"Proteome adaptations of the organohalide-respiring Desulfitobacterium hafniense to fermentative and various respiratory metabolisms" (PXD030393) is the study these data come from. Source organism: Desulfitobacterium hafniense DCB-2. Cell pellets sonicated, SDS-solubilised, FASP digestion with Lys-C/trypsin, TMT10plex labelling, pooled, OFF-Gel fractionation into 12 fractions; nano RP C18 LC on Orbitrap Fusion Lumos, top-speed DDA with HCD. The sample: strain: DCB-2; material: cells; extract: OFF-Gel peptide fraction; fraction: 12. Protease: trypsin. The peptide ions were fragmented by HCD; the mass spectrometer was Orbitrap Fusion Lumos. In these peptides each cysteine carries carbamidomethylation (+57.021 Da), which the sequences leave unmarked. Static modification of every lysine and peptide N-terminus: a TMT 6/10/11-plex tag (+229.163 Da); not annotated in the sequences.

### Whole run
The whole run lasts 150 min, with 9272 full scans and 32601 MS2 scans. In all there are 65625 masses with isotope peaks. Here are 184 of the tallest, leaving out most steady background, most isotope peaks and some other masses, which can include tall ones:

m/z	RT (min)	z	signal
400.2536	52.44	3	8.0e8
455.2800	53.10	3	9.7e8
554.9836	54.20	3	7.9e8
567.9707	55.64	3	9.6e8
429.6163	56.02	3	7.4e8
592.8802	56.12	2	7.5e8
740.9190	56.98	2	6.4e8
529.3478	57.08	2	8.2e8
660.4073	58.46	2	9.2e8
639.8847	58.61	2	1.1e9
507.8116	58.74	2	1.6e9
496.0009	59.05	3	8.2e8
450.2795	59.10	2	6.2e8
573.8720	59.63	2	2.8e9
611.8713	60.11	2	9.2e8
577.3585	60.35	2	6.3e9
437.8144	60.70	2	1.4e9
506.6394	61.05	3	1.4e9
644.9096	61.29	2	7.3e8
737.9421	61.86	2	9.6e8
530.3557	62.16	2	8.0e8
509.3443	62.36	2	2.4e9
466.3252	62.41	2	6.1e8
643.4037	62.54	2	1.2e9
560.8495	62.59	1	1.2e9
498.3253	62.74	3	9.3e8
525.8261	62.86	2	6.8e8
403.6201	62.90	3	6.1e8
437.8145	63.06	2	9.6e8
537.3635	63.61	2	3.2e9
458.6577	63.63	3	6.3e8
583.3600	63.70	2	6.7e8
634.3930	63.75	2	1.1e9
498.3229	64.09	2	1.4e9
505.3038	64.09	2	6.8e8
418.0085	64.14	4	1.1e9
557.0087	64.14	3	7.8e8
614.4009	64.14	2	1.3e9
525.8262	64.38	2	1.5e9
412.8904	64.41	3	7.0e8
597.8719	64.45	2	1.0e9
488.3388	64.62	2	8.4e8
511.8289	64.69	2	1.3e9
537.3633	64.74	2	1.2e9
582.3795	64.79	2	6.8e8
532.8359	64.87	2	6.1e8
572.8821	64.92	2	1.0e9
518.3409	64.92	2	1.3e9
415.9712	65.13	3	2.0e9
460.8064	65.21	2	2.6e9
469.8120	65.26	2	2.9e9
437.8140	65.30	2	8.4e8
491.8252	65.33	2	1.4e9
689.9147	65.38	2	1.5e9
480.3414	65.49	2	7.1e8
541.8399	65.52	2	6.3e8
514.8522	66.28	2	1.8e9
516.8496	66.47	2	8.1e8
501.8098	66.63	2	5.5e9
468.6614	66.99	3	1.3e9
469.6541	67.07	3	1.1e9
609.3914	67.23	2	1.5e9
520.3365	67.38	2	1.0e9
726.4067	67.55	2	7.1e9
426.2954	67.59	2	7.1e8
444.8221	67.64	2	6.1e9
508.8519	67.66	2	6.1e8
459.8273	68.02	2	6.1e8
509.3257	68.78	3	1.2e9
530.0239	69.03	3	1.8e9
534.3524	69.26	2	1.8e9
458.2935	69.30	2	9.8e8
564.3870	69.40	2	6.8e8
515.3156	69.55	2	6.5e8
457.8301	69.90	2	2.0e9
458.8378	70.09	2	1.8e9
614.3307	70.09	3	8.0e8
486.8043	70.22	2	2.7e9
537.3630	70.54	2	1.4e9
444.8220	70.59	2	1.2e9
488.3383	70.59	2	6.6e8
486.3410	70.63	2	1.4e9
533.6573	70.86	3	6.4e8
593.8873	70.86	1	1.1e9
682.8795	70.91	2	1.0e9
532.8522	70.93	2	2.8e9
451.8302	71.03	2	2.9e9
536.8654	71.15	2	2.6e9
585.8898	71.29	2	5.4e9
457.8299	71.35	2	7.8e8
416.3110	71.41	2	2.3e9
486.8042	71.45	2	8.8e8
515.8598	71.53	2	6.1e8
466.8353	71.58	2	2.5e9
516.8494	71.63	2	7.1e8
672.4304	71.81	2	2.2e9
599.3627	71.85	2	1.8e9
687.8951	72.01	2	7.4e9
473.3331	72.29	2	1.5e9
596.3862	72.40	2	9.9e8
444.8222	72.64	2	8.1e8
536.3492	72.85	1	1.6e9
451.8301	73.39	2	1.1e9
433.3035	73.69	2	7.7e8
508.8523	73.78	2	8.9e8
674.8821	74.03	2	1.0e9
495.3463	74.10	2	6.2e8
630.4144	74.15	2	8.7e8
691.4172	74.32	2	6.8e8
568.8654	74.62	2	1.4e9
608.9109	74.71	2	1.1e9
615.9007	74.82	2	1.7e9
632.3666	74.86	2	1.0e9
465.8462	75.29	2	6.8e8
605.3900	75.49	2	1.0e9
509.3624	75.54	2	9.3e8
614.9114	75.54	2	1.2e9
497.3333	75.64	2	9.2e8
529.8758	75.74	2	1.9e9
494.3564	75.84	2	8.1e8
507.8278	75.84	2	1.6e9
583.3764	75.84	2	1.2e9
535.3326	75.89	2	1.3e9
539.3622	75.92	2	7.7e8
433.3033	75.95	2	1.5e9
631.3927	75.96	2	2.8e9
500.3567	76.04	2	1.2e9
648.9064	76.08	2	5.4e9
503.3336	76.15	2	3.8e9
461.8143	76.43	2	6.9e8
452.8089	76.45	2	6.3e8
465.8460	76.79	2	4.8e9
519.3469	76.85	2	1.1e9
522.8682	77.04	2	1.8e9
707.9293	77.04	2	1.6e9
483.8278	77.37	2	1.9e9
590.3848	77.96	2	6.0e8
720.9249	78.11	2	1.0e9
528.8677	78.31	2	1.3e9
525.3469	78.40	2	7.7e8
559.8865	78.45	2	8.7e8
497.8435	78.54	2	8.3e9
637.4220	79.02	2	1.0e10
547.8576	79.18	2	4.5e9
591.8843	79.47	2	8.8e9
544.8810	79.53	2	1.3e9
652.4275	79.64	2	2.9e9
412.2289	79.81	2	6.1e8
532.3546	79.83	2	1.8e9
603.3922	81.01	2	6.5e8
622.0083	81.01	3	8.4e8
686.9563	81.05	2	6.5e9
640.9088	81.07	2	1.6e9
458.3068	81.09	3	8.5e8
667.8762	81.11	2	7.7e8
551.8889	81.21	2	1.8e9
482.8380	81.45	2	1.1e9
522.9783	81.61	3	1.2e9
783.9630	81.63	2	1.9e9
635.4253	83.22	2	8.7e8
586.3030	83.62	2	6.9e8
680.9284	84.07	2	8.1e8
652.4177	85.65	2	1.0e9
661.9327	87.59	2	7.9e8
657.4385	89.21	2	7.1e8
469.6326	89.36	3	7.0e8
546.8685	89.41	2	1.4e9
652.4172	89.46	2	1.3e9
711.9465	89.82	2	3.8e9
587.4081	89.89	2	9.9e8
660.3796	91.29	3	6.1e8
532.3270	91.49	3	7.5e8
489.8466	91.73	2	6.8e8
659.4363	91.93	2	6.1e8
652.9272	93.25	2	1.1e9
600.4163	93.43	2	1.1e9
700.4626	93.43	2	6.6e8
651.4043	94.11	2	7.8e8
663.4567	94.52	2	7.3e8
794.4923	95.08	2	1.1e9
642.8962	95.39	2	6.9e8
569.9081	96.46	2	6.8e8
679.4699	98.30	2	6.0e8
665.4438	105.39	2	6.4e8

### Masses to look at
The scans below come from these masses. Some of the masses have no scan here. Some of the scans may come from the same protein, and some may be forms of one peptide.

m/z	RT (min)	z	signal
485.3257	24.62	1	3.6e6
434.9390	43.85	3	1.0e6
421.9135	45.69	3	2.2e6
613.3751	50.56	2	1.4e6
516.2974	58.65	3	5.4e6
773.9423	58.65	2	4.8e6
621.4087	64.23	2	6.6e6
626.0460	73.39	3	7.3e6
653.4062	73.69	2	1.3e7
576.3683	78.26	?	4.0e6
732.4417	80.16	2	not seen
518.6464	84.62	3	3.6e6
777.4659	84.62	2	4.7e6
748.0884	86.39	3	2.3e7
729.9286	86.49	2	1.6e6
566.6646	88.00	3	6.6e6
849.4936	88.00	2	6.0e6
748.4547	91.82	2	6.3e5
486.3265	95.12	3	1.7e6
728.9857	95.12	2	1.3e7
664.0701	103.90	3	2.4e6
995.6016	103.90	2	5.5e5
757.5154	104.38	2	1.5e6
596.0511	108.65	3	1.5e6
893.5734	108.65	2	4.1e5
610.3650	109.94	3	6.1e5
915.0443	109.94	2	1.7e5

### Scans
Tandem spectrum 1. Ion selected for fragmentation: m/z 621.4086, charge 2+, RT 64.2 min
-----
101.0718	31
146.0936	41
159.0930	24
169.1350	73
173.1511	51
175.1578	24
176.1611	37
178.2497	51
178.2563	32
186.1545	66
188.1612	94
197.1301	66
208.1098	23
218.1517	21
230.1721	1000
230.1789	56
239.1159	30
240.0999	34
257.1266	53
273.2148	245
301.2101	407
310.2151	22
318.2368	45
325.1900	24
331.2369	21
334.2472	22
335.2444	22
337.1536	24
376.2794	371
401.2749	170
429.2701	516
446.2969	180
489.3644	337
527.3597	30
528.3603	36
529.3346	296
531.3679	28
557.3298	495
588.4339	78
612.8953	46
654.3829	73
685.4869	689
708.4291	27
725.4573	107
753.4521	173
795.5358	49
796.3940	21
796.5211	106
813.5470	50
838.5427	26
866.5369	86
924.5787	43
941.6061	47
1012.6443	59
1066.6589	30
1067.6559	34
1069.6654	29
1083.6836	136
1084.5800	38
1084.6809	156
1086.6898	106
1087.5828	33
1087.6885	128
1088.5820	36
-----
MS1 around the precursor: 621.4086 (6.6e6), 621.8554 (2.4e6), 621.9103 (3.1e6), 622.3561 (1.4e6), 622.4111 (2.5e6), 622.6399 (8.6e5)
Fragment matches: y1 (376.28); y2 (489.36); y3 (588.43); y4 (685.49); y5 (813.55); y6 (941.61); b1 (301.21); b2 (429.27); b3 (557.33); b4 (654.38); b5 (753.45); b6 (866.54); y5-NH3 (796.52); y6-NH3 (924.58); a1 (273.21); a2 (401.27); a3 (529.33); a5 (725.46); a6 (838.54); p-NH3²⁺ (612.90); int PV-CO (169.14); int PV (197.13); int QQ (257.13); int PVL (310.22); int QPV (325.19); imm(Q) (101.07); intact tag (230.17)
Match: AQQPVLK
Estimated probability: 99%
Source protein: O-antigen ligase-related domain-containing protein (Dhaf_4494, B8FWJ7)

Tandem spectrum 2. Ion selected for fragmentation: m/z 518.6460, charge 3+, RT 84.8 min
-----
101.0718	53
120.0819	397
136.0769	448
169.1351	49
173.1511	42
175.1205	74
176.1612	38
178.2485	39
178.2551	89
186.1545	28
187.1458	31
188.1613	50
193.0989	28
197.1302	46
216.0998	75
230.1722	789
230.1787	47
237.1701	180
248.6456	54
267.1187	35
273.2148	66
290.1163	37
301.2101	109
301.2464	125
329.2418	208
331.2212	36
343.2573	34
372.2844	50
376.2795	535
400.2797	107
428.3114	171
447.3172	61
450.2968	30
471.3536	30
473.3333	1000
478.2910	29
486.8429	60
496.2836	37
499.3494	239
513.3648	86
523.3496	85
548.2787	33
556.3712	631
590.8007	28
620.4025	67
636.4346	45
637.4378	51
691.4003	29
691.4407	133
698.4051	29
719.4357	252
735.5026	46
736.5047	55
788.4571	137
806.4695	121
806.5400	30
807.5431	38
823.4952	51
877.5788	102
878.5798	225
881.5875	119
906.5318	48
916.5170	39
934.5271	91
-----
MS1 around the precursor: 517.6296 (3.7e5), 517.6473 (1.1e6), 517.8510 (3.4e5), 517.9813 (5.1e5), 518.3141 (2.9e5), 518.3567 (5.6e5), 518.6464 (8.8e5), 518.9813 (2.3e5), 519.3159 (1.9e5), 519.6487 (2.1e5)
Fragment matches: y1 (376.28); y2 (473.33); y2²⁺ (237.17); y3 (620.40); b1 (329.24); b2 (428.31); b3 (499.35); b4 (556.37); b5 (719.44); b6 (806.47); b7 (934.53); b6-H2O (788.46); b7-H2O (916.52); a1 (301.25); a3 (471.35); a5 (691.44); a7 (906.53); int SQ (216.10); imm(Q) (101.07); imm(F) (120.08); imm(Y) (136.08); intact tag (230.17)
Match: VVAGYSQFPK
Estimated probability: 99%
Source protein: Aliphatic sulfonates family ABC transporter, periplsmic ligand-binding protein (Dhaf_3641, B8FQX1)

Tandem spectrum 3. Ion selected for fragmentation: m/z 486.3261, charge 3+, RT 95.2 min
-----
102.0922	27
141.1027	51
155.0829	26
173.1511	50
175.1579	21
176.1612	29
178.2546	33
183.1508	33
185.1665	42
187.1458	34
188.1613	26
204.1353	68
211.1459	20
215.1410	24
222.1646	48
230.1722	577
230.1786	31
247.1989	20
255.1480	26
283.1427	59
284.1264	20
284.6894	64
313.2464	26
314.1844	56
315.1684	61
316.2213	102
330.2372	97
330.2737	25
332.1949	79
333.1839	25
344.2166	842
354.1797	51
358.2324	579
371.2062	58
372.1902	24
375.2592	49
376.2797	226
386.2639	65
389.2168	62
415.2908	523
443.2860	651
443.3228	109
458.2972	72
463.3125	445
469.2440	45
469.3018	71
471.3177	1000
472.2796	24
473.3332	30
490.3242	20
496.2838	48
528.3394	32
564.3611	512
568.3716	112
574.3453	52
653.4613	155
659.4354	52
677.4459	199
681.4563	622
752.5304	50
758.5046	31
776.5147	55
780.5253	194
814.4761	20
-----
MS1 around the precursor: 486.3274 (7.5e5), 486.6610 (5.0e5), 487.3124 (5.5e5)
Fragment matches: y1 (376.28); y2 (463.31); y3 (564.36); y4 (677.45); y5 (776.51); b1 (358.23); b2 (471.32); b3 (568.37); b4 (681.46); b5 (780.53); y4-H2O (659.44); y5-H2O (758.50); a1 (330.24); a2 (443.32); a4 (653.46); a5 (752.53); int IP-CO (183.15); int LT-CO (187.15); int IP (211.15); int LT (215.14); intact tag (230.17)
Match: QIPIVLTSK
Estimated probability: 99%
Source protein: N-acetylmuramoyl-L-alanine amidase (Dhaf_2674, B8FW88)

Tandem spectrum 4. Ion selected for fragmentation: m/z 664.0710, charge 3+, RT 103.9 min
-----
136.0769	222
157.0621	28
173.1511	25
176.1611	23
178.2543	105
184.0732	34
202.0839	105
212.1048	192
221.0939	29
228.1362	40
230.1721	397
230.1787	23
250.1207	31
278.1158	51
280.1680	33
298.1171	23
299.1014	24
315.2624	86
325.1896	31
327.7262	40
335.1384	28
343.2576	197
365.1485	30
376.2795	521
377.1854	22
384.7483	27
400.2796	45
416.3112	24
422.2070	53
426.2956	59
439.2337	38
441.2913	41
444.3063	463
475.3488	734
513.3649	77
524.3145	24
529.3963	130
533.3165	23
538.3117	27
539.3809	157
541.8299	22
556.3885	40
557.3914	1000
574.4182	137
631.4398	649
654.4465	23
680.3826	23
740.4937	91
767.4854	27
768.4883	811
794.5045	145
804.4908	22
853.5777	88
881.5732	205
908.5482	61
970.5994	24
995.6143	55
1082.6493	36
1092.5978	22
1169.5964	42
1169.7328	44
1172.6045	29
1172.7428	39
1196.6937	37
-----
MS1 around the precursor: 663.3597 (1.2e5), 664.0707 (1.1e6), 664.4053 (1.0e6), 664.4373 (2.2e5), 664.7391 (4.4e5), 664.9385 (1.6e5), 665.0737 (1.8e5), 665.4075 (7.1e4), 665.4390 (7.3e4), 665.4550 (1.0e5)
Fragment matches: y1 (376.28); y2 (475.35); y3 (574.42); y4 (631.44); y5 (794.50); y6 (908.55); b1 (343.26); b2 (444.31); b3 (557.39); b4 (654.45); b5 (768.49); b6 (881.57); b7 (995.61); b8 (1082.65); b9 (1196.69); y8-NH3 (1092.60); b2-H2O (426.30); b3-H2O (539.38); a1 (315.26); a2 (416.31); a3 (529.40); a5 (740.49); a6 (853.58); int NS-H2O (184.07); int NS (202.08); int PN (212.10); int YG (221.09); int NL (228.14); int NY-CO (250.12); int NY (278.12); int LPN (325.19); int NYG (335.14); int SNY (365.15); int PNLN (439.23); imm(Y) (136.08); intact tag (230.17)
Match: ITLPNLNSNYGVVK
Estimated probability: 99%
Source protein: Putative transcriptional regulator (Dhaf_4703, B8FXU7)

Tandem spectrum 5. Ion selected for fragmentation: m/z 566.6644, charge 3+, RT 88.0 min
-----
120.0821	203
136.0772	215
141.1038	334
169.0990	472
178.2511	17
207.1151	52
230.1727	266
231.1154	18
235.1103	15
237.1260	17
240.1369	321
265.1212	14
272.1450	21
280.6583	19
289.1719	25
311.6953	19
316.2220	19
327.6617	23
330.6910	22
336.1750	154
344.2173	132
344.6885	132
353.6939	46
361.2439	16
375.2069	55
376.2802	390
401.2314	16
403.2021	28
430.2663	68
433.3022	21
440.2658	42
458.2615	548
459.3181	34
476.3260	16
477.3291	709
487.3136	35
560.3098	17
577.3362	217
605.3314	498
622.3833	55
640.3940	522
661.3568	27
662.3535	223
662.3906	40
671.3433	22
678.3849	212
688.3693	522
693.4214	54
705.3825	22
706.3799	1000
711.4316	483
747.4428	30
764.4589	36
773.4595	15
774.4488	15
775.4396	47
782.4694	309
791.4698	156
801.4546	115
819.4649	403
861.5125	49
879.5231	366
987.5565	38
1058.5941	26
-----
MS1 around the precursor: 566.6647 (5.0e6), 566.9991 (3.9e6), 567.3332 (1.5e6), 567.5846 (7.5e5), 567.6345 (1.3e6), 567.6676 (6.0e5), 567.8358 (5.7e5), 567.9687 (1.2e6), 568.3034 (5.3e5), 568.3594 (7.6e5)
Fragment matches: y1 (376.28); y2 (477.33); y3 (640.39); y4 (711.43); y5 (782.47); y6 (879.52); y6²⁺ (440.27); b1 (344.22); b2 (458.26); b3 (605.33); b4 (706.38); b5 (819.46); b7 (987.56); b8 (1058.59); y2-H2O (459.32); y3-H2O (622.38); y3-H2O²⁺ (311.70); y4-H2O (693.42); y5-H2O (764.46); y6-H2O (861.51); b4-H2O (688.37); b5-H2O (801.45); a1 (316.22); a2 (430.27); a3 (577.34); a4 (678.38); a5 (791.47); int PA-CO (141.10); int PA (169.10); int AY-CO (207.12); int AY (235.11); int YT-CO (237.13); int PAA (240.14); int YT (265.12); int PAAY (403.20); imm(F) (120.08); imm(Y) (136.08); intact tag (230.17)
Match: NNFTIPAAYTK
Estimated probability: 99%
Source protein: Propeptide PepSY amd peptidase M4 (Dhaf_1316, B8G254)

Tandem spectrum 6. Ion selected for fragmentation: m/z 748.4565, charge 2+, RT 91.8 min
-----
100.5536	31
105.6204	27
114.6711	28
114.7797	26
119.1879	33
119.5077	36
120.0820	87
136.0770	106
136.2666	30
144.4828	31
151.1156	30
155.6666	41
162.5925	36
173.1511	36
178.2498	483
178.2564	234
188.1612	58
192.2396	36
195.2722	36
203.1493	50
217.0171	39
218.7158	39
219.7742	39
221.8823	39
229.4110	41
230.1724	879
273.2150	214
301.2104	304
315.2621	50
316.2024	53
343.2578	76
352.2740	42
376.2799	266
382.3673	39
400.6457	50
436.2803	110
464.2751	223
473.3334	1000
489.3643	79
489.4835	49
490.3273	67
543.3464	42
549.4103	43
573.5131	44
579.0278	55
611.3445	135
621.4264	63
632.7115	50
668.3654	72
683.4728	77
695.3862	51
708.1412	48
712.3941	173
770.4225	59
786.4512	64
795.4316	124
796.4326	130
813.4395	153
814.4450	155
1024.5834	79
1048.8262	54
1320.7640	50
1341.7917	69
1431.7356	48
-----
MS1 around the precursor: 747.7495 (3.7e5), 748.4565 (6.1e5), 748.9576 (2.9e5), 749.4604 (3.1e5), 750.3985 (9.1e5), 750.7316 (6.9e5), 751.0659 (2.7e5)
Fragment matches: y1 (376.28); y2 (473.33); y4 (683.47); b1 (301.21); b2 (464.28); b3 (611.34); b4 (712.39); b5 (813.44); b5-H2O (795.43); a1 (273.22); a2 (436.28); imm(F) (120.08); imm(Y) (136.08); intact tag (230.17); b5 isotope (814.45)
Match: AYFTTPIPK
Estimated probability: 99%
Source protein: N-acetylmuramoyl-L-alanine amidase (Dhaf_2674, B8FW88)

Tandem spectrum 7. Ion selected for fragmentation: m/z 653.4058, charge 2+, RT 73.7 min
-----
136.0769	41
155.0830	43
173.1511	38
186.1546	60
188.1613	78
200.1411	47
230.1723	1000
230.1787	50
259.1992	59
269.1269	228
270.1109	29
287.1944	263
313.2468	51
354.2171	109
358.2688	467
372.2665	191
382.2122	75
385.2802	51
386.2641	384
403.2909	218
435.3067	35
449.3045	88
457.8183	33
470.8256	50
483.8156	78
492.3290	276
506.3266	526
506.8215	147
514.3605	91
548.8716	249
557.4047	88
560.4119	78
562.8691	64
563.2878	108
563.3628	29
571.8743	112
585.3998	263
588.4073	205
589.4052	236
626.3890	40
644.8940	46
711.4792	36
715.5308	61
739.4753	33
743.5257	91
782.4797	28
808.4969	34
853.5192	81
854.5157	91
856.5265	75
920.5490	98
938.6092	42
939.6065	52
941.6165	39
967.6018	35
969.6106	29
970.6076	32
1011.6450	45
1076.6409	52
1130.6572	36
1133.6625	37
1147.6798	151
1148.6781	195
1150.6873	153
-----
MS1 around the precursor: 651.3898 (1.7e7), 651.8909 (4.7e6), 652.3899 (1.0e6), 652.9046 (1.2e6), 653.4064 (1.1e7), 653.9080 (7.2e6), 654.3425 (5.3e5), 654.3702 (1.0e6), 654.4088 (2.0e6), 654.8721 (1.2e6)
Fragment matches: y5 (563.29); y6 (920.55); b1 (287.19); b2 (386.26); b3 (743.53); b5²⁺ (449.30); b6 (1011.65); b6²⁺ (506.33); b7²⁺ (562.87); a1 (259.20); a2 (358.27); a3 (715.53); p-NH3²⁺ (644.89); int PGN (269.13); int PGNL (382.21); int KPGN (626.39); imm(Y) (136.08); intact tag (230.17)
Match: GVKPGNLY
Estimated probability: 99%
Source protein: N-acetylmuramoyl-L-alanine amidase (Dhaf_2674, B8FW88)

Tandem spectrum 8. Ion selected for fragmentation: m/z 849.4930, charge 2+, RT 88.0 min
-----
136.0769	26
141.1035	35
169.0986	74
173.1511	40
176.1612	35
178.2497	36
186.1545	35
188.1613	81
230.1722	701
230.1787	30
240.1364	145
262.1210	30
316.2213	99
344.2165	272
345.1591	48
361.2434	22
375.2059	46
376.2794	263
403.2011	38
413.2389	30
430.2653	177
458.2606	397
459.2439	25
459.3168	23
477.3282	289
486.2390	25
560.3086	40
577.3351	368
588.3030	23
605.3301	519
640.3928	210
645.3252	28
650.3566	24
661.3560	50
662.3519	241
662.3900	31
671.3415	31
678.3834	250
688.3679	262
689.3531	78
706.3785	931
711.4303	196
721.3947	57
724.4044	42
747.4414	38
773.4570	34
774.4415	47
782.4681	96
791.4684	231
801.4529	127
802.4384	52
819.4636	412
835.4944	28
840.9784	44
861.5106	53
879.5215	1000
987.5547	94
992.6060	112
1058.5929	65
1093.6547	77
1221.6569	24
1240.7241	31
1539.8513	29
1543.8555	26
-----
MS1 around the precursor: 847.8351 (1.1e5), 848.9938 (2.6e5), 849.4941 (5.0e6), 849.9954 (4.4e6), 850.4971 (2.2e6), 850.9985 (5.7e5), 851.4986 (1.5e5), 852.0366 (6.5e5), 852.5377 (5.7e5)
Same neutral mass as scan 5, at another charge and at about the same time. Shared peaks include that scan's b7, b8, y1, y2, y3, y4, y5 and y6.
Fragment matches: y1 (376.28); y2 (477.33); y3 (640.39); y4 (711.43); y5 (782.47); y6 (879.52); y7 (992.61); y8 (1093.65); y9 (1240.72); b1 (344.22); b2 (458.26); b3 (605.33); b4 (706.38); b5 (819.46); b7 (987.55); b8 (1058.59); b9 (1221.66); y2-H2O (459.32); y6-H2O (861.51); b3-NH3 (588.30); b4-H2O (688.37); b4-NH3 (689.35); b5-H2O (801.45); b5-NH3 (802.44); a1 (316.22); a2 (430.27); a3 (577.34); a4 (678.38); a5 (791.47); p-NH3²⁺ (840.98); int PA-CO (141.10); int PA (169.10); int PAA (240.14); int NF (262.12); int PAAY (403.20); imm(Y) (136.08); intact tag (230.17)
Match: NNFTIPAAYTK
Estimated probability: 99%
Source protein: Propeptide PepSY amd peptidase M4 (Dhaf_1316, B8G254)

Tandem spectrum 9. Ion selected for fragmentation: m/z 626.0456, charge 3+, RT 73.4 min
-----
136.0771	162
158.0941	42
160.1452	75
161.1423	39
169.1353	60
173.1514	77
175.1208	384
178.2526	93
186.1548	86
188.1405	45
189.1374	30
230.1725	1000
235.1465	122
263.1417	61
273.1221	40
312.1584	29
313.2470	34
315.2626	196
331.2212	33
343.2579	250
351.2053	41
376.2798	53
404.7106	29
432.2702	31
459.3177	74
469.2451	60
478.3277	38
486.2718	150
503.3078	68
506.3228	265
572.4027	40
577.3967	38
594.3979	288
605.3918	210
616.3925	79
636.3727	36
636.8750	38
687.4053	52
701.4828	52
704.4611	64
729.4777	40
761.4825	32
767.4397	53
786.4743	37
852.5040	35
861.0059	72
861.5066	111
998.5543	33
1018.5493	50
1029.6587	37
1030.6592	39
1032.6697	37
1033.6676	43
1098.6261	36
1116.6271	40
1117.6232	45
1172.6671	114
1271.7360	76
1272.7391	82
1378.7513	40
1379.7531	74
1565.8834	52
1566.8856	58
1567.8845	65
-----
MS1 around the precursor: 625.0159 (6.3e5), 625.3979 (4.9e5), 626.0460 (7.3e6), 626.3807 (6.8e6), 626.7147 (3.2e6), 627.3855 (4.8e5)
Fragment matches: y1 (175.12); y4 (486.27); y9 (1172.67); y10 (1271.74); y10²⁺ (636.37); y12²⁺ (767.44); b1 (343.26); b2 (506.32); b3 (605.39); b4 (704.46); b5 (761.48); y1-NH3 (158.09); y2-NH3 (273.12); y4-NH3 (469.25); y8-NH3 (1098.63); a1 (315.26); a2 (478.33); a3 (577.40); int PVD (312.16); imm(Y) (136.08); intact tag (230.17); y10²⁺ isotope (636.88); y10 isotope (1272.74)
Match: IYVVGGNTKPVDR
Estimated probability: 99%
Source protein: N-acetylmuramoyl-L-alanine amidase (Dhaf_0822, B8FWZ9)

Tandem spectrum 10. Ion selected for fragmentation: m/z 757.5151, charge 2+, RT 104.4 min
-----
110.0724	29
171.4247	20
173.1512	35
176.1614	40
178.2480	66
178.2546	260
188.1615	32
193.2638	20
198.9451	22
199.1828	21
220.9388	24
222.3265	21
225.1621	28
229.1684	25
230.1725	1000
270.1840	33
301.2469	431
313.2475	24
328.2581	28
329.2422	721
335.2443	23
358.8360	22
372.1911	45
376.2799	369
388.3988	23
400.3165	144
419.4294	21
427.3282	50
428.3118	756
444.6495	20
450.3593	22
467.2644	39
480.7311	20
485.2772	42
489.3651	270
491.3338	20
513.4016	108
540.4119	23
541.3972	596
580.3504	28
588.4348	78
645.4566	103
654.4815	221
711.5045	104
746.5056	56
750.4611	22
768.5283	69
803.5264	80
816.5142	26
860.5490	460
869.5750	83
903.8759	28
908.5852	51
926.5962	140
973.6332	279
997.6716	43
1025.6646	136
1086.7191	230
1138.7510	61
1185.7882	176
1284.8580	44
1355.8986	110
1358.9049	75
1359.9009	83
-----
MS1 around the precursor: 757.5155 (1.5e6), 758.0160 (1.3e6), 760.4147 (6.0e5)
Fragment matches: y1 (376.28); y2 (489.37); y3 (588.43); y4 (645.46); y5 (746.51); y6 (803.53); y7 (860.55); y8 (973.63); y9 (1086.72); y10 (1185.79); b1 (329.24); b2 (428.31); b3 (541.40); b4 (654.48); b5 (711.50); b6 (768.53); b7 (869.58); b8 (926.60); b9 (1025.66); b10 (1138.75); b8-H2O (908.59); a1 (301.25); a2 (400.32); a3 (513.40); a9 (997.67); int GVL (270.18); intact tag (230.17)
Match: VVLLGGTGVLK
Estimated probability: 99%
Source protein: N-acetylmuramoyl-L-alanine amidase (Dhaf_2674, B8FW88)

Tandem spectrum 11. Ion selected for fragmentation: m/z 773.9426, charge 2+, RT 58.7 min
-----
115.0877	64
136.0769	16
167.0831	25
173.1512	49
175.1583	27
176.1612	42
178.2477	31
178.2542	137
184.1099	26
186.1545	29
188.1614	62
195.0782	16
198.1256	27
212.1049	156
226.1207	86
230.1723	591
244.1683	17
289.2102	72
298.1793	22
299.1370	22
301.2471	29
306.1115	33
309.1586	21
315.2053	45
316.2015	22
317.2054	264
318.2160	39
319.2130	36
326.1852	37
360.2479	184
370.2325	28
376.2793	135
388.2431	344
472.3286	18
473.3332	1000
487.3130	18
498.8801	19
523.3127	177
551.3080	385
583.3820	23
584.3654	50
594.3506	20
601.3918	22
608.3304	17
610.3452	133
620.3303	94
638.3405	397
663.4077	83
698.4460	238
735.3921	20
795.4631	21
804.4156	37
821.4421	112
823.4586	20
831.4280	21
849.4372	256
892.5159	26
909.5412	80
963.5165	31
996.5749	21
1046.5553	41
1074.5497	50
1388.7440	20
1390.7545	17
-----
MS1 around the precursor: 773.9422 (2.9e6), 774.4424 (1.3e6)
Fragment matches: y1 (376.28); y2 (473.33); y3 (601.39); y4 (698.45); y6 (909.54); y7 (996.57); b1 (317.21); b2 (388.24); b3 (551.31); b4 (638.34); b5 (735.39); b6 (849.44); b8 (1074.55); y3-H2O (583.38); y3-NH3 (584.37); y5-NH3 (795.46); y6-NH3 (892.52); b2-H2O (370.23); b4-H2O (620.33); b6-H2O (831.43); a1 (289.21); a2 (360.25); a3 (523.31); a4 (610.35); a6 (821.44); a8 (1046.56); int PN-CO (184.11); int PQ-CO (198.13); int PN (212.10); int PQ (226.12); int SPN (299.14); int PNP (309.16); imm(Y) (136.08); intact tag (230.17)
Match: SAYSPNPQPK
Estimated probability: 99%
Source protein: Propeptide PepSY amd peptidase M4 (Dhaf_1316, B8G254)

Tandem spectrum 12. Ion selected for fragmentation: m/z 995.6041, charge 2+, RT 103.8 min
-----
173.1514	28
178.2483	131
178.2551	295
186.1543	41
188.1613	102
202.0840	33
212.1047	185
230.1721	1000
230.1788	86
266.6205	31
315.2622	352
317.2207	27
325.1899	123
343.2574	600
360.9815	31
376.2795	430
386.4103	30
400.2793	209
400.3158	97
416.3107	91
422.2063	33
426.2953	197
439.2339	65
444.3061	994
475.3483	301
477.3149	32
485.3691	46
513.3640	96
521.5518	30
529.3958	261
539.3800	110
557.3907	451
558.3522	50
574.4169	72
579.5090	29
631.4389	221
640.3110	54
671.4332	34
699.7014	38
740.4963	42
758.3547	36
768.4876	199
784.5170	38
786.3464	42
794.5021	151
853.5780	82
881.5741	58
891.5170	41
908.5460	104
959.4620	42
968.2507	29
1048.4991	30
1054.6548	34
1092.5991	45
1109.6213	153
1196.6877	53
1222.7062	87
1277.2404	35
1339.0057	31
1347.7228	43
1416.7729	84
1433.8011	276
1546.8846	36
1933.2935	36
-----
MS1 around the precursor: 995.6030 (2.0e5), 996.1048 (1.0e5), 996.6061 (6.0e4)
The same neutral mass as scan 4, in a different charge state and at about the same time. The peaks in common include that scan's b6, b9, y1, y2, y3, y4, y5 and y6.
Fragment matches: y1 (376.28); y2 (475.35); y3 (574.42); y4 (631.44); y5 (794.50); y6 (908.55); y8 (1109.62); y9 (1222.71); y11 (1433.80); y12 (1546.88); b1 (343.26); b2 (444.31); b3 (557.39); b5 (768.49); b6 (881.57); b9 (1196.69); b11 (1416.77); y6-NH3 (891.52); y8-NH3 (1092.60); b2-H2O (426.30); b3-H2O (539.38); a1 (315.26); a2 (416.31); a3 (529.40); a5 (740.50); a6 (853.58); int NS (202.08); int PN (212.10); int LPN (325.19); int PNLN (439.23); int PNLNSN (640.31); intact tag (230.17)
Match: ITLPNLNSNYGVVK
Estimated probability: 99%
Source protein: Putative transcriptional regulator (Dhaf_4703, B8FXU7)

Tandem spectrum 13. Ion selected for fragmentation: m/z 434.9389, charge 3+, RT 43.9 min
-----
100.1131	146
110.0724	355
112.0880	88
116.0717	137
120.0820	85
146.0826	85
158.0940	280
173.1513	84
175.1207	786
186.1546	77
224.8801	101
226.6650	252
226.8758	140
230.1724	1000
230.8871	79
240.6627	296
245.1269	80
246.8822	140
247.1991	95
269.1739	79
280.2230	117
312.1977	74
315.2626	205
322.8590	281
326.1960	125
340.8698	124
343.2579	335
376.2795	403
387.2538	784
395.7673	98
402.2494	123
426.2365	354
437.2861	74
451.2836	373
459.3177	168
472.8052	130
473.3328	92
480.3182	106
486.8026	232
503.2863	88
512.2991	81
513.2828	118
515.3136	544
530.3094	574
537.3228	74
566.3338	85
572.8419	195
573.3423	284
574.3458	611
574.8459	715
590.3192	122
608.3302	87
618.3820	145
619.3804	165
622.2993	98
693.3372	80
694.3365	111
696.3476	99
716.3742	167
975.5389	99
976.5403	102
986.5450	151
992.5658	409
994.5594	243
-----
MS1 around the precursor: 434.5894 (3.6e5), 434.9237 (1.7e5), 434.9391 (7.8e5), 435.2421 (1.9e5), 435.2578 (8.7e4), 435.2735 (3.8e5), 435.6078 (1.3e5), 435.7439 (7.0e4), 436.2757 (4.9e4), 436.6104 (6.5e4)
Fragment matches: y1 (175.12); y4 (402.25); y5 (530.31); y7 (716.37); b3²⁺ (387.25); b4²⁺ (451.28); b5²⁺ (486.80); b6²⁺ (515.31); y1-NH3 (158.09); y5-NH3 (513.28); imm(R-NH3) (112.09); intact tag (230.17)
Match: KADQAGVR
Estimated probability: 99%
Source protein: Oxidoreductase anaerobic dimethyl sulfoxide reductase subunit C (Dhaf_3469, B8FQ26)

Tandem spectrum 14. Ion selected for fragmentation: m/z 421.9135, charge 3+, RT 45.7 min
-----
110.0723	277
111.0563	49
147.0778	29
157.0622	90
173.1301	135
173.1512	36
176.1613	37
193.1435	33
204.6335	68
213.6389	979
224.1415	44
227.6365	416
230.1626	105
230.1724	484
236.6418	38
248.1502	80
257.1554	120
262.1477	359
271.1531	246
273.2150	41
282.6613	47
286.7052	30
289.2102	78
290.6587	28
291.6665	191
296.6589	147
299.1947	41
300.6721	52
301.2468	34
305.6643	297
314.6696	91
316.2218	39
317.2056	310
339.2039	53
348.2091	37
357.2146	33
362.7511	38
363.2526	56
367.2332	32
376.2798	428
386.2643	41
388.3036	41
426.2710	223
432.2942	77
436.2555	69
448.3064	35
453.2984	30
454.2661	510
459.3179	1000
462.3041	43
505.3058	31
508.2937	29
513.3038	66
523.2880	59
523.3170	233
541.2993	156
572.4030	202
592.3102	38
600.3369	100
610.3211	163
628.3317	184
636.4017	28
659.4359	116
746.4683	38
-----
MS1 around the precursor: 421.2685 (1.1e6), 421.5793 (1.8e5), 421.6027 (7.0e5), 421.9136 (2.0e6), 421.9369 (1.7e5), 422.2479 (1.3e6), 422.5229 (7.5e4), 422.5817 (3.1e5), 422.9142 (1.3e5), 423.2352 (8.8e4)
Fragment matches: y1 (376.28); y2 (523.32); y3 (636.40); b1 (317.21); b2 (454.27); b2²⁺ (227.64); b3 (541.30); b3²⁺ (271.15); b4 (628.33); b4²⁺ (314.67); y2-CH4SO (459.32); y2-H2O (505.31); y3-CH4SO (572.40); y4-CH4SO (659.44); y5-CH4SO (746.47); b2-H2O (436.26); b3-H2O (523.29); b3-H2O²⁺ (262.15); b4-H2O (610.32); b4-H2O²⁺ (305.66); a1 (289.21); a2 (426.27); a3 (513.30); a4 (600.34); imm(H) (110.07); intact tag (230.17)
Match: SHSSIM[+15.9949]K
Estimated probability: 99%
Source protein: Chromosomal replication initiator DnaA domain protein (Dhaf_2996, B8FYU6)

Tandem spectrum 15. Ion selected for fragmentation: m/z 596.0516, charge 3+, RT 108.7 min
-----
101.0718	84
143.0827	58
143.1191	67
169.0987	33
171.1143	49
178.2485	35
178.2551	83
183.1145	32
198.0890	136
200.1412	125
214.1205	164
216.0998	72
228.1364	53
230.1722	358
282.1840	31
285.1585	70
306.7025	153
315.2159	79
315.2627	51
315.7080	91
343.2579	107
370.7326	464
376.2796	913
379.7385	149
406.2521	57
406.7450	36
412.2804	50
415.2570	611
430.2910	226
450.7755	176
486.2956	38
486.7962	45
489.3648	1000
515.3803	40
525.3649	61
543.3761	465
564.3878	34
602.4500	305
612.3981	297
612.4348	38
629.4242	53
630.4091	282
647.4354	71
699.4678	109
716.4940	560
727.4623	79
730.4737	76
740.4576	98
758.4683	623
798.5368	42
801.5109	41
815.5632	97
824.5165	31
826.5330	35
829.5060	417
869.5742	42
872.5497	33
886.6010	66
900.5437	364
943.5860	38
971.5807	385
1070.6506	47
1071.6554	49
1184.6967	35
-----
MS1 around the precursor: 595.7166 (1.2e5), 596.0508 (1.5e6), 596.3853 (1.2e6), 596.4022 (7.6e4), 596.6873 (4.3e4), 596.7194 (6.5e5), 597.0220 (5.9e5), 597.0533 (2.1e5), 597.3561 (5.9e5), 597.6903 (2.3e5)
Fragment matches: y1 (376.28); y2 (489.36); y3 (602.45); y4 (716.49); y5 (815.56); y6 (886.60); b1 (343.26); b2 (430.29); b3 (543.38); b4 (630.41); b5 (758.47); b6 (829.51); b7 (900.54); b8 (971.58); b9 (1070.65); b10 (1184.70); y4-NH3 (699.47); y5-NH3 (798.54); y6-NH3 (869.57); b2-H2O (412.28); b3-H2O (525.36); b4-H2O (612.40); b5-H2O (740.46); a1 (315.26); a3 (515.38); a5 (730.47); a6 (801.51); a7 (872.55); a8 (943.59); int AA (143.08); int AV-CO (143.12); int AV (171.11); int SQ-H2O (198.09); int NL-CO (200.14); int VN (214.12); int SQ (216.10); int NL (228.14); int AVN (285.16); imm(Q) (101.07); intact tag (230.17); b9 isotope (1071.66)
Match: LSLSQAAAVNLLK
Estimated probability: 99%
Source protein: Putative transcriptional regulator (Dhaf_4703, B8FXU7)

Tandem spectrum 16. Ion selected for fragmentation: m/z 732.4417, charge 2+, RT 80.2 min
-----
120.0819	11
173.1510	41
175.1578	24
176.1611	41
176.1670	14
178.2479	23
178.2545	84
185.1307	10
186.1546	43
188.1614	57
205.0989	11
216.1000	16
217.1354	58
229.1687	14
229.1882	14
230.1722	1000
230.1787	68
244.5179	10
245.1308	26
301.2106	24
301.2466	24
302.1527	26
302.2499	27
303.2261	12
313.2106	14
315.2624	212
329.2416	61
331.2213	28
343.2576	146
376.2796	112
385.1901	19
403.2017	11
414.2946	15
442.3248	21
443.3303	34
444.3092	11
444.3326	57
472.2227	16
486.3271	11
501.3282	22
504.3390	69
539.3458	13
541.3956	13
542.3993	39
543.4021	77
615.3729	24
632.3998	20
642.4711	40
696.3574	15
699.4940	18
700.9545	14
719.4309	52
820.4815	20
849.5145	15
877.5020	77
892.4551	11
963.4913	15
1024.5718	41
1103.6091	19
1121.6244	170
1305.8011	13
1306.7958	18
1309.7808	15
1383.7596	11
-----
Fragment matches: y1 (376.28); y2 (504.34); y3 (632.40); y4 (719.43); y5 (820.48); y6 (877.50); y7 (1024.57); y8 (1121.62); b1 (343.26); y2-H2O (486.33); y3-NH3 (615.37); y8-H2O (1103.61); a1 (315.26); int PFG (302.15); int PFGT (403.20); imm(F) (120.08); intact tag (230.17)
Match: IPFGTSQQK
Estimated probability: 99%
Source protein: Putative transcriptional regulator (Dhaf_4703, B8FXU7)

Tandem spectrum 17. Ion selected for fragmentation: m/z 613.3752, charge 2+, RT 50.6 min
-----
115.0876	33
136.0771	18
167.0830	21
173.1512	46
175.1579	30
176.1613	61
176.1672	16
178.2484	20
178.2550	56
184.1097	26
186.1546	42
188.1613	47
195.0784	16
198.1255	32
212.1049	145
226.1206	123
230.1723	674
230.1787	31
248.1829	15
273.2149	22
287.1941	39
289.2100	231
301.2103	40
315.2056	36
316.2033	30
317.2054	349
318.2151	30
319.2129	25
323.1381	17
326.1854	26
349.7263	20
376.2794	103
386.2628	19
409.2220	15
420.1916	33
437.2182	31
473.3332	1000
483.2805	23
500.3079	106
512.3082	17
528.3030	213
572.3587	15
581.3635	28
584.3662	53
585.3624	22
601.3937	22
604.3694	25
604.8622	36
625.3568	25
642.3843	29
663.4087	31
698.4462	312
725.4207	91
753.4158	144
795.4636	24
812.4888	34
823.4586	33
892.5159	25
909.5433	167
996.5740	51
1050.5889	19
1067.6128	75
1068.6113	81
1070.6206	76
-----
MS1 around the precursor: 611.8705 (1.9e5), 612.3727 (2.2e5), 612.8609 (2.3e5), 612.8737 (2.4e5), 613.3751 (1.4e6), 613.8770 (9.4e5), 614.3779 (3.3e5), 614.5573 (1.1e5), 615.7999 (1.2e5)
Compared with scan 11, the neutral mass is about 321.13 Da lighter. Recurring here: that scan's b1, y1, y2, y3, y4 and y6. Shifted by that mass: scan 11's b6 to 528.30 (b3 here), b8 to 753.42 (b5 here).
Fragment matches: y1 (376.28); y2 (473.33); y3 (601.39); y4 (698.45); y4²⁺ (349.73); y5 (812.49); y6 (909.54); b1 (317.21); b3 (528.30); b4 (625.36); b5 (753.42); y3-NH3 (584.37); y5-NH3 (795.46); y6-NH3 (892.52); a1 (289.21); a2 (386.26); a3 (500.31); a5 (725.42); p-H2O²⁺ (604.37); p-NH3²⁺ (604.86); int PN-CO (184.11); int PQ-CO (198.13); int PN (212.10); int PQ (226.12); int PNPQ (437.22); intact tag (230.17)
Match: SPNPQPK
Estimated probability: 99%
Source protein: Propeptide PepSY amd peptidase M4 (Dhaf_1316, B8G254)

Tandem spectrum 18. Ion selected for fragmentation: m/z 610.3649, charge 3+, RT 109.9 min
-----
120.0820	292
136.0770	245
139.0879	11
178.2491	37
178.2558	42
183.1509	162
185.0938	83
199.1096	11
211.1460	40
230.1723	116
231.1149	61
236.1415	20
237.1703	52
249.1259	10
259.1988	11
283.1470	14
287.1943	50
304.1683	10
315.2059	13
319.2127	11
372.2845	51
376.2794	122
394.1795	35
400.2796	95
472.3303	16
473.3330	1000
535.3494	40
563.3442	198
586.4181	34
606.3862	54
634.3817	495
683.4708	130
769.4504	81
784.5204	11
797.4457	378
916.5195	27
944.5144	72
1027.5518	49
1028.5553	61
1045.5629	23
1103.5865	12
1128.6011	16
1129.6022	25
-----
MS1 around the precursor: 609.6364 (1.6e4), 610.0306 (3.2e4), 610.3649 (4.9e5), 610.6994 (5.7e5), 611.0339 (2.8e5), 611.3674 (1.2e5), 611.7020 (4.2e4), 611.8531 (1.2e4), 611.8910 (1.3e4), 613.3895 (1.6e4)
Compared with scan 6, the neutral mass is about 333.17 Da heavier. The peaks in common include scan 6's y1, y2 and y4. Moved by the same mass: scan 6's b1 to 634.38 (b4 here), b2 to 797.45 (b5 here), b3 to 944.51 (b6 here), b4 to 1045.56 (b7 here).
Fragment matches: y1 (376.28); y2 (473.33); y2²⁺ (237.17); y3 (586.42); y4 (683.47); y5 (784.52); b1 (287.19); b2 (400.28); b3 (563.34); b4 (634.38); b5 (797.45); b6 (944.51); b7 (1045.56); b7-H2O (1027.55); b8-H2O (1128.60); a1 (259.20); a2 (372.28); a3 (535.35); a4 (606.39); a5 (769.45); a6 (916.52); int PI-CO (183.15); int TP (199.11); int PI (211.15); int FT-H2O (231.11); int FT (249.13); imm(F) (120.08); imm(Y) (136.08); intact tag (230.17); b7-H2O isotope (1028.56)
Match: GIYAYFTTPIPK
Estimated probability: 99%
Source protein: N-acetylmuramoyl-L-alanine amidase (Dhaf_2674, B8FW88)

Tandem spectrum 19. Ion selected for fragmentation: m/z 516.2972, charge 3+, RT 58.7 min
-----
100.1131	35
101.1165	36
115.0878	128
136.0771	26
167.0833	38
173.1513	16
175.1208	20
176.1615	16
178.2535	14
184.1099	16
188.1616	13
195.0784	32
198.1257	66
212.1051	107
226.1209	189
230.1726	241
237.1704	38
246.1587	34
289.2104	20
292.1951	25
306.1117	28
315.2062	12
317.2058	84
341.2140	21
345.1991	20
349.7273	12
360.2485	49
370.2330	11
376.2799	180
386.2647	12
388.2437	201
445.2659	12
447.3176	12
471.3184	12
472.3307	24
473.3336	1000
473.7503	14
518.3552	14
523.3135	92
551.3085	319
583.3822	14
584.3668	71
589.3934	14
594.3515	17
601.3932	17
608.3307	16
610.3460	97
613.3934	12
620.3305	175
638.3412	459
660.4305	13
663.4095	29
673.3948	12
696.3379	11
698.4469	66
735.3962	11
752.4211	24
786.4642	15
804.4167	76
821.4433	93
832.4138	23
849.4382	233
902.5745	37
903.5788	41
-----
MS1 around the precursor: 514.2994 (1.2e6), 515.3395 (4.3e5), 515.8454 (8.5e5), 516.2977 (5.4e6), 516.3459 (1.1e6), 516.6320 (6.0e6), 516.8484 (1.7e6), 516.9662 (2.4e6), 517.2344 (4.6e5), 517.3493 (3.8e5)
Same neutral mass as scan 11, at another charge and at about the same time. The peaks in common include that scan's b3, b4, b5, b6, y1, y2, y3 and y4.
Fragment matches: y1 (376.28); y2 (473.33); y2²⁺ (237.17); y3 (601.39); y4 (698.45); y4²⁺ (349.73); b1 (317.21); b2 (388.24); b3 (551.31); b4 (638.34); b5 (735.40); b6 (849.44); y3-H2O (583.38); y3-NH3 (584.37); y4-NH3²⁺ (341.21); b2-H2O (370.23); b4-H2O (620.33); b6-NH3 (832.41); a1 (289.21); a2 (360.25); a3 (523.31); a4 (610.35); a6 (821.44); int PN-CO (184.11); int PQ-CO (198.13); int PN (212.11); int PQ (226.12); imm(Y) (136.08); intact tag (230.17)
Match: SAYSPNPQPK
Estimated probability: 99%
Source protein: Propeptide PepSY amd peptidase M4 (Dhaf_1316, B8G254)

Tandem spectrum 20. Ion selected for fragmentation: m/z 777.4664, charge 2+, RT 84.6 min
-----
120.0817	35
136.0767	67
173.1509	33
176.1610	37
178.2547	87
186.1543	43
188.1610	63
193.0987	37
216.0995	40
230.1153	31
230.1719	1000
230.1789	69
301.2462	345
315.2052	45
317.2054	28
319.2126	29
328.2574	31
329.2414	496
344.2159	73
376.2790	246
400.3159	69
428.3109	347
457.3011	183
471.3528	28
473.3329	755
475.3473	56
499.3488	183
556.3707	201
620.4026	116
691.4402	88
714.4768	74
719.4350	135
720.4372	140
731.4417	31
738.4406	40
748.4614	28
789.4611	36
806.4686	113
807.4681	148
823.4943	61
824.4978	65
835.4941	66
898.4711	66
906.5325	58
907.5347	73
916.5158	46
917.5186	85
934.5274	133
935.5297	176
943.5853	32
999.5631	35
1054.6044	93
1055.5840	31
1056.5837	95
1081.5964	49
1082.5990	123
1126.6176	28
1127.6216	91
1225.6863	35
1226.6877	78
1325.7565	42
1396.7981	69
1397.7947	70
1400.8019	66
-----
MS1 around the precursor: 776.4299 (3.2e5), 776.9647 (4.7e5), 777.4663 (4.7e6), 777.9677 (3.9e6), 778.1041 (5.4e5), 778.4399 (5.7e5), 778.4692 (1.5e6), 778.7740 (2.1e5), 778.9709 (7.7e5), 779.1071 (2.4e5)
Same neutral mass as scan 2, at another charge and at about the same time. Recurring here: that scan's b3, b4, b5, b6, b7, y1, y2 and y3.
Fragment matches: y1 (376.28); y2 (473.33); y3 (620.40); y4 (748.46); y5 (835.49); y7 (1055.58); y8 (1126.62); y9 (1225.69); b1 (329.24); b2 (428.31); b3 (499.35); b4 (556.37); b5 (719.44); b6 (806.47); b7 (934.53); b8 (1081.60); y4-NH3 (731.44); b7-H2O (916.52); a1 (301.25); a2 (400.32); a3 (471.35); a5 (691.44); a7 (906.53); int SQ (216.10); imm(F) (120.08); imm(Y) (136.08); intact tag (230.17)
Match: VVAGYSQFPK
Estimated probability: 99%
Source protein: Aliphatic sulfonates family ABC transporter, periplsmic ligand-binding protein (Dhaf_3641, B8FQX1)

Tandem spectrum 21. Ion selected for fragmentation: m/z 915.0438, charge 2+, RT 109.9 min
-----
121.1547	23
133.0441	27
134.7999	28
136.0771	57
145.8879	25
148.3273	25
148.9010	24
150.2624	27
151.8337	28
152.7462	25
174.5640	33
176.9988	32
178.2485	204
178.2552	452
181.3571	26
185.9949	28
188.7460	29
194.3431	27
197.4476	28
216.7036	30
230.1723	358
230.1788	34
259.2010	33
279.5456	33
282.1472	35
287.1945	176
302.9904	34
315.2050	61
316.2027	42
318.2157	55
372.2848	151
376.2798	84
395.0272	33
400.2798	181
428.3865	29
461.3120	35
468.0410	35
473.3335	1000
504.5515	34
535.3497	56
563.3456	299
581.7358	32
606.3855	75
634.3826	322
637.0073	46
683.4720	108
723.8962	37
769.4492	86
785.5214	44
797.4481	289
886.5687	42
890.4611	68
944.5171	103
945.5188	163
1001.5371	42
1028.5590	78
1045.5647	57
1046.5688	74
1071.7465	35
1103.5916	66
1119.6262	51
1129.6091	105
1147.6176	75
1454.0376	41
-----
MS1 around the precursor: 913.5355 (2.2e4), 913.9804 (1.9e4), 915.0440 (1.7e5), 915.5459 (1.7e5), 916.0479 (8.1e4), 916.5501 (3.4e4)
Same neutral mass as scan 18, at another charge and at about the same time. The peaks in common include scan 18's b3, b4, b5, b6, b7, y1, y2 and y4.
Fragment matches: y1 (376.28); y2 (473.33); y4 (683.47); b1 (287.19); b2 (400.28); b3 (563.35); b4 (634.38); b5 (797.45); b6 (944.52); b7 (1045.56); a1 (259.20); a2 (372.28); a3 (535.35); a4 (606.39); a5 (769.45); imm(Y) (136.08); intact tag (230.17); b7 isotope (1046.57)
Match: GIYAYFTTPIPK
Estimated probability: 99%
Source protein: N-acetylmuramoyl-L-alanine amidase (Dhaf_2674, B8FW88)

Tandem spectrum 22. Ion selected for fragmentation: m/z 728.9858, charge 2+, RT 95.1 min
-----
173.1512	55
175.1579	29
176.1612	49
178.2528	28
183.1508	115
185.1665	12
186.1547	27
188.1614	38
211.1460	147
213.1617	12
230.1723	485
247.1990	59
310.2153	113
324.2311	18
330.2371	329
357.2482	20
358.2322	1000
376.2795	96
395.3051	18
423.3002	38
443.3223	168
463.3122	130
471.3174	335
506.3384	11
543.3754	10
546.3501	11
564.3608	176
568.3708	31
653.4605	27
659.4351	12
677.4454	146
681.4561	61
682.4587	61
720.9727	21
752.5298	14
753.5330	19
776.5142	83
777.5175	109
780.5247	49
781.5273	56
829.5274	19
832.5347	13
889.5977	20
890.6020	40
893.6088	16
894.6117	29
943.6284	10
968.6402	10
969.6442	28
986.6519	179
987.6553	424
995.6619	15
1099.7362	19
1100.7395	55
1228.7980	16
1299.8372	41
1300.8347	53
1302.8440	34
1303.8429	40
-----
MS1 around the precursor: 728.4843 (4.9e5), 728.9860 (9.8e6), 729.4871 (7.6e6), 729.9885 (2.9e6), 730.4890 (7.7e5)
Same neutral mass as scan 3, in a different charge state and at about the same time. Shared peaks include scan 3's b3, b4, b5, y1, y2, y3, y4 and y5.
Fragment matches: y1 (376.28); y2 (463.31); y3 (564.36); y4 (677.45); y5 (776.51); y6 (889.60); y7 (986.65); y8 (1099.74); b1 (358.23); b2 (471.32); b3 (568.37); b4 (681.46); b5 (780.52); b6 (893.61); y3-H2O (546.35); y4-H2O (659.44); y7-H2O (968.64); a1 (330.24); a2 (443.32); a4 (653.46); a5 (752.53); int IP-CO (183.15); int IV-CO (185.17); int IP (211.15); int IV (213.16); int PIV (310.22); int IPI (324.23); int IPIV (423.30); intact tag (230.17)
Match: QIPIVLTSK
Estimated probability: 99%
Source protein: N-acetylmuramoyl-L-alanine amidase (Dhaf_2674, B8FW88)

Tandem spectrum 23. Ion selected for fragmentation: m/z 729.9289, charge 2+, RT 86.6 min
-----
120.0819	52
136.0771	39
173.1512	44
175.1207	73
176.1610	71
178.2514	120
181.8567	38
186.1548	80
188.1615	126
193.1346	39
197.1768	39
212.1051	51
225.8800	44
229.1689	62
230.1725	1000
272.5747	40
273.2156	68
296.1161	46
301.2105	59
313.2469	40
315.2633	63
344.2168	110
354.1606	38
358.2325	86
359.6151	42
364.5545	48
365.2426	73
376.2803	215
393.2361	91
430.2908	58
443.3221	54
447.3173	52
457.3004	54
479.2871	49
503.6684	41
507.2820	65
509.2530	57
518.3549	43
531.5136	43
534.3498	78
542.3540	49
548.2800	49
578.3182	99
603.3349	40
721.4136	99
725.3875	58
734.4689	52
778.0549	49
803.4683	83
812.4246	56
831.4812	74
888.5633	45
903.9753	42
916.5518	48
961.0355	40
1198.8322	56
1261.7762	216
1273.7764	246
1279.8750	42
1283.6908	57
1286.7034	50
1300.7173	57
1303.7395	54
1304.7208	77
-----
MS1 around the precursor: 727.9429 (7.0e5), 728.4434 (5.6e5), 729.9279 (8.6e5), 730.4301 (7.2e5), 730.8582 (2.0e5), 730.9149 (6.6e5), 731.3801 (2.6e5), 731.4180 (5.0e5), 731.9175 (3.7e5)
Fragment matches: y1 (376.28); y3 (534.35); y5 (734.47); b1 (344.22); b2 (507.28); b3 (578.32); b4 (725.39); b5 (812.42); a2 (479.29); p-NH3²⁺ (721.41); imm(F) (120.08); imm(Y) (136.08); intact tag (230.17)
Match: NYAFSLGTK
Estimated probability: 80%
Source protein: Glycosyl transferase family 2 (Dhaf_0888, B8FX65), if the peptide is right

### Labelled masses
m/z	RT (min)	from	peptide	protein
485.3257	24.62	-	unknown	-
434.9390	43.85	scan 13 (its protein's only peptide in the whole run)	KADQAGVR	Oxidoreductase anaerobic dimethyl sulfoxide reductase subunit C (B8FQ26) (rests on one peptide)
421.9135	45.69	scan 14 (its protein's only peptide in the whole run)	SHSSIM[+15.9949]K	Chromosomal replication initiator DnaA domain protein (B8FYU6) (rests on one peptide)
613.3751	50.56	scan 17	SPNPQPK	Propeptide PepSY amd peptidase M4 (B8G254)
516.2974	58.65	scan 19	SAYSPNPQPK	Propeptide PepSY amd peptidase M4 (B8G254)
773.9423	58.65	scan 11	SAYSPNPQPK	Propeptide PepSY amd peptidase M4 (B8G254)
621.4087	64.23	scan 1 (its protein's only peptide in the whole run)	AQQPVLK	O-antigen ligase-related domain-containing protein (B8FWJ7) (rests on one peptide)
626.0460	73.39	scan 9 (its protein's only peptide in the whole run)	IYVVGGNTKPVDR	N-acetylmuramoyl-L-alanine amidase (B8FWZ9) (rests on one peptide)
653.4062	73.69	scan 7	GVKPGNLY	N-acetylmuramoyl-L-alanine amidase (B8FW88)
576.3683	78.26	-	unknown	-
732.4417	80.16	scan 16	IPFGTSQQK	Putative transcriptional regulator (B8FXU7)
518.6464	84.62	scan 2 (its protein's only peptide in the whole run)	VVAGYSQFPK	Aliphatic sulfonates family ABC transporter, periplsmic ligand-binding protein (B8FQX1) (rests on one peptide)
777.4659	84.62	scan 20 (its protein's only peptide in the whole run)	VVAGYSQFPK	Aliphatic sulfonates family ABC transporter, periplsmic ligand-binding protein (B8FQX1) (rests on one peptide)
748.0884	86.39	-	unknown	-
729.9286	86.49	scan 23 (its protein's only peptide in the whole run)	NYAFSLGTK (uncertain)	Glycosyl transferase family 2 (B8FX65), if the peptide is right (rests on one peptide)
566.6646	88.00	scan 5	NNFTIPAAYTK	Propeptide PepSY amd peptidase M4 (B8G254)
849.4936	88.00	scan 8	NNFTIPAAYTK	Propeptide PepSY amd peptidase M4 (B8G254)
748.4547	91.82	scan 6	AYFTTPIPK	N-acetylmuramoyl-L-alanine amidase (B8FW88)
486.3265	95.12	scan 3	QIPIVLTSK	N-acetylmuramoyl-L-alanine amidase (B8FW88)
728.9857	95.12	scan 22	QIPIVLTSK	N-acetylmuramoyl-L-alanine amidase (B8FW88)
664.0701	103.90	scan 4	ITLPNLNSNYGVVK	Putative transcriptional regulator (B8FXU7)
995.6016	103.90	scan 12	ITLPNLNSNYGVVK	Putative transcriptional regulator (B8FXU7)
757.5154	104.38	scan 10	VVLLGGTGVLK	N-acetylmuramoyl-L-alanine amidase (B8FW88)
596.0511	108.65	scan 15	LSLSQAAAVNLLK	Putative transcriptional regulator (B8FXU7)
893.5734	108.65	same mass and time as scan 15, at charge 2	LSLSQAAAVNLLK	Putative transcriptional regulator (B8FXU7)
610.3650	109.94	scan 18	GIYAYFTTPIPK	N-acetylmuramoyl-L-alanine amidase (B8FW88)
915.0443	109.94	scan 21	GIYAYFTTPIPK	N-acetylmuramoyl-L-alanine amidase (B8FW88)

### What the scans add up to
- Scans 3, 6, 7, 10, 18, 21 and 22: 5 peptides of N-acetylmuramoyl-L-alanine amidase (Dhaf_2674, B8FW88). These scans cover residues 106-116, 178-186, 799-806 and 848-859 of its 860 residues.
- Scans 4, 12, 15 and 16: 3 peptides of Putative transcriptional regulator (Dhaf_4703, B8FXU7). These scans cover residues 162-170, 355-368 and 399-411 of its 433 residues.
- Scans 5, 8, 11, 17 and 19: 3 peptides of Propeptide PepSY amd peptidase M4 (Dhaf_1316, B8G254). These scans cover residues 63-73 and 401-410 of its 742 residues.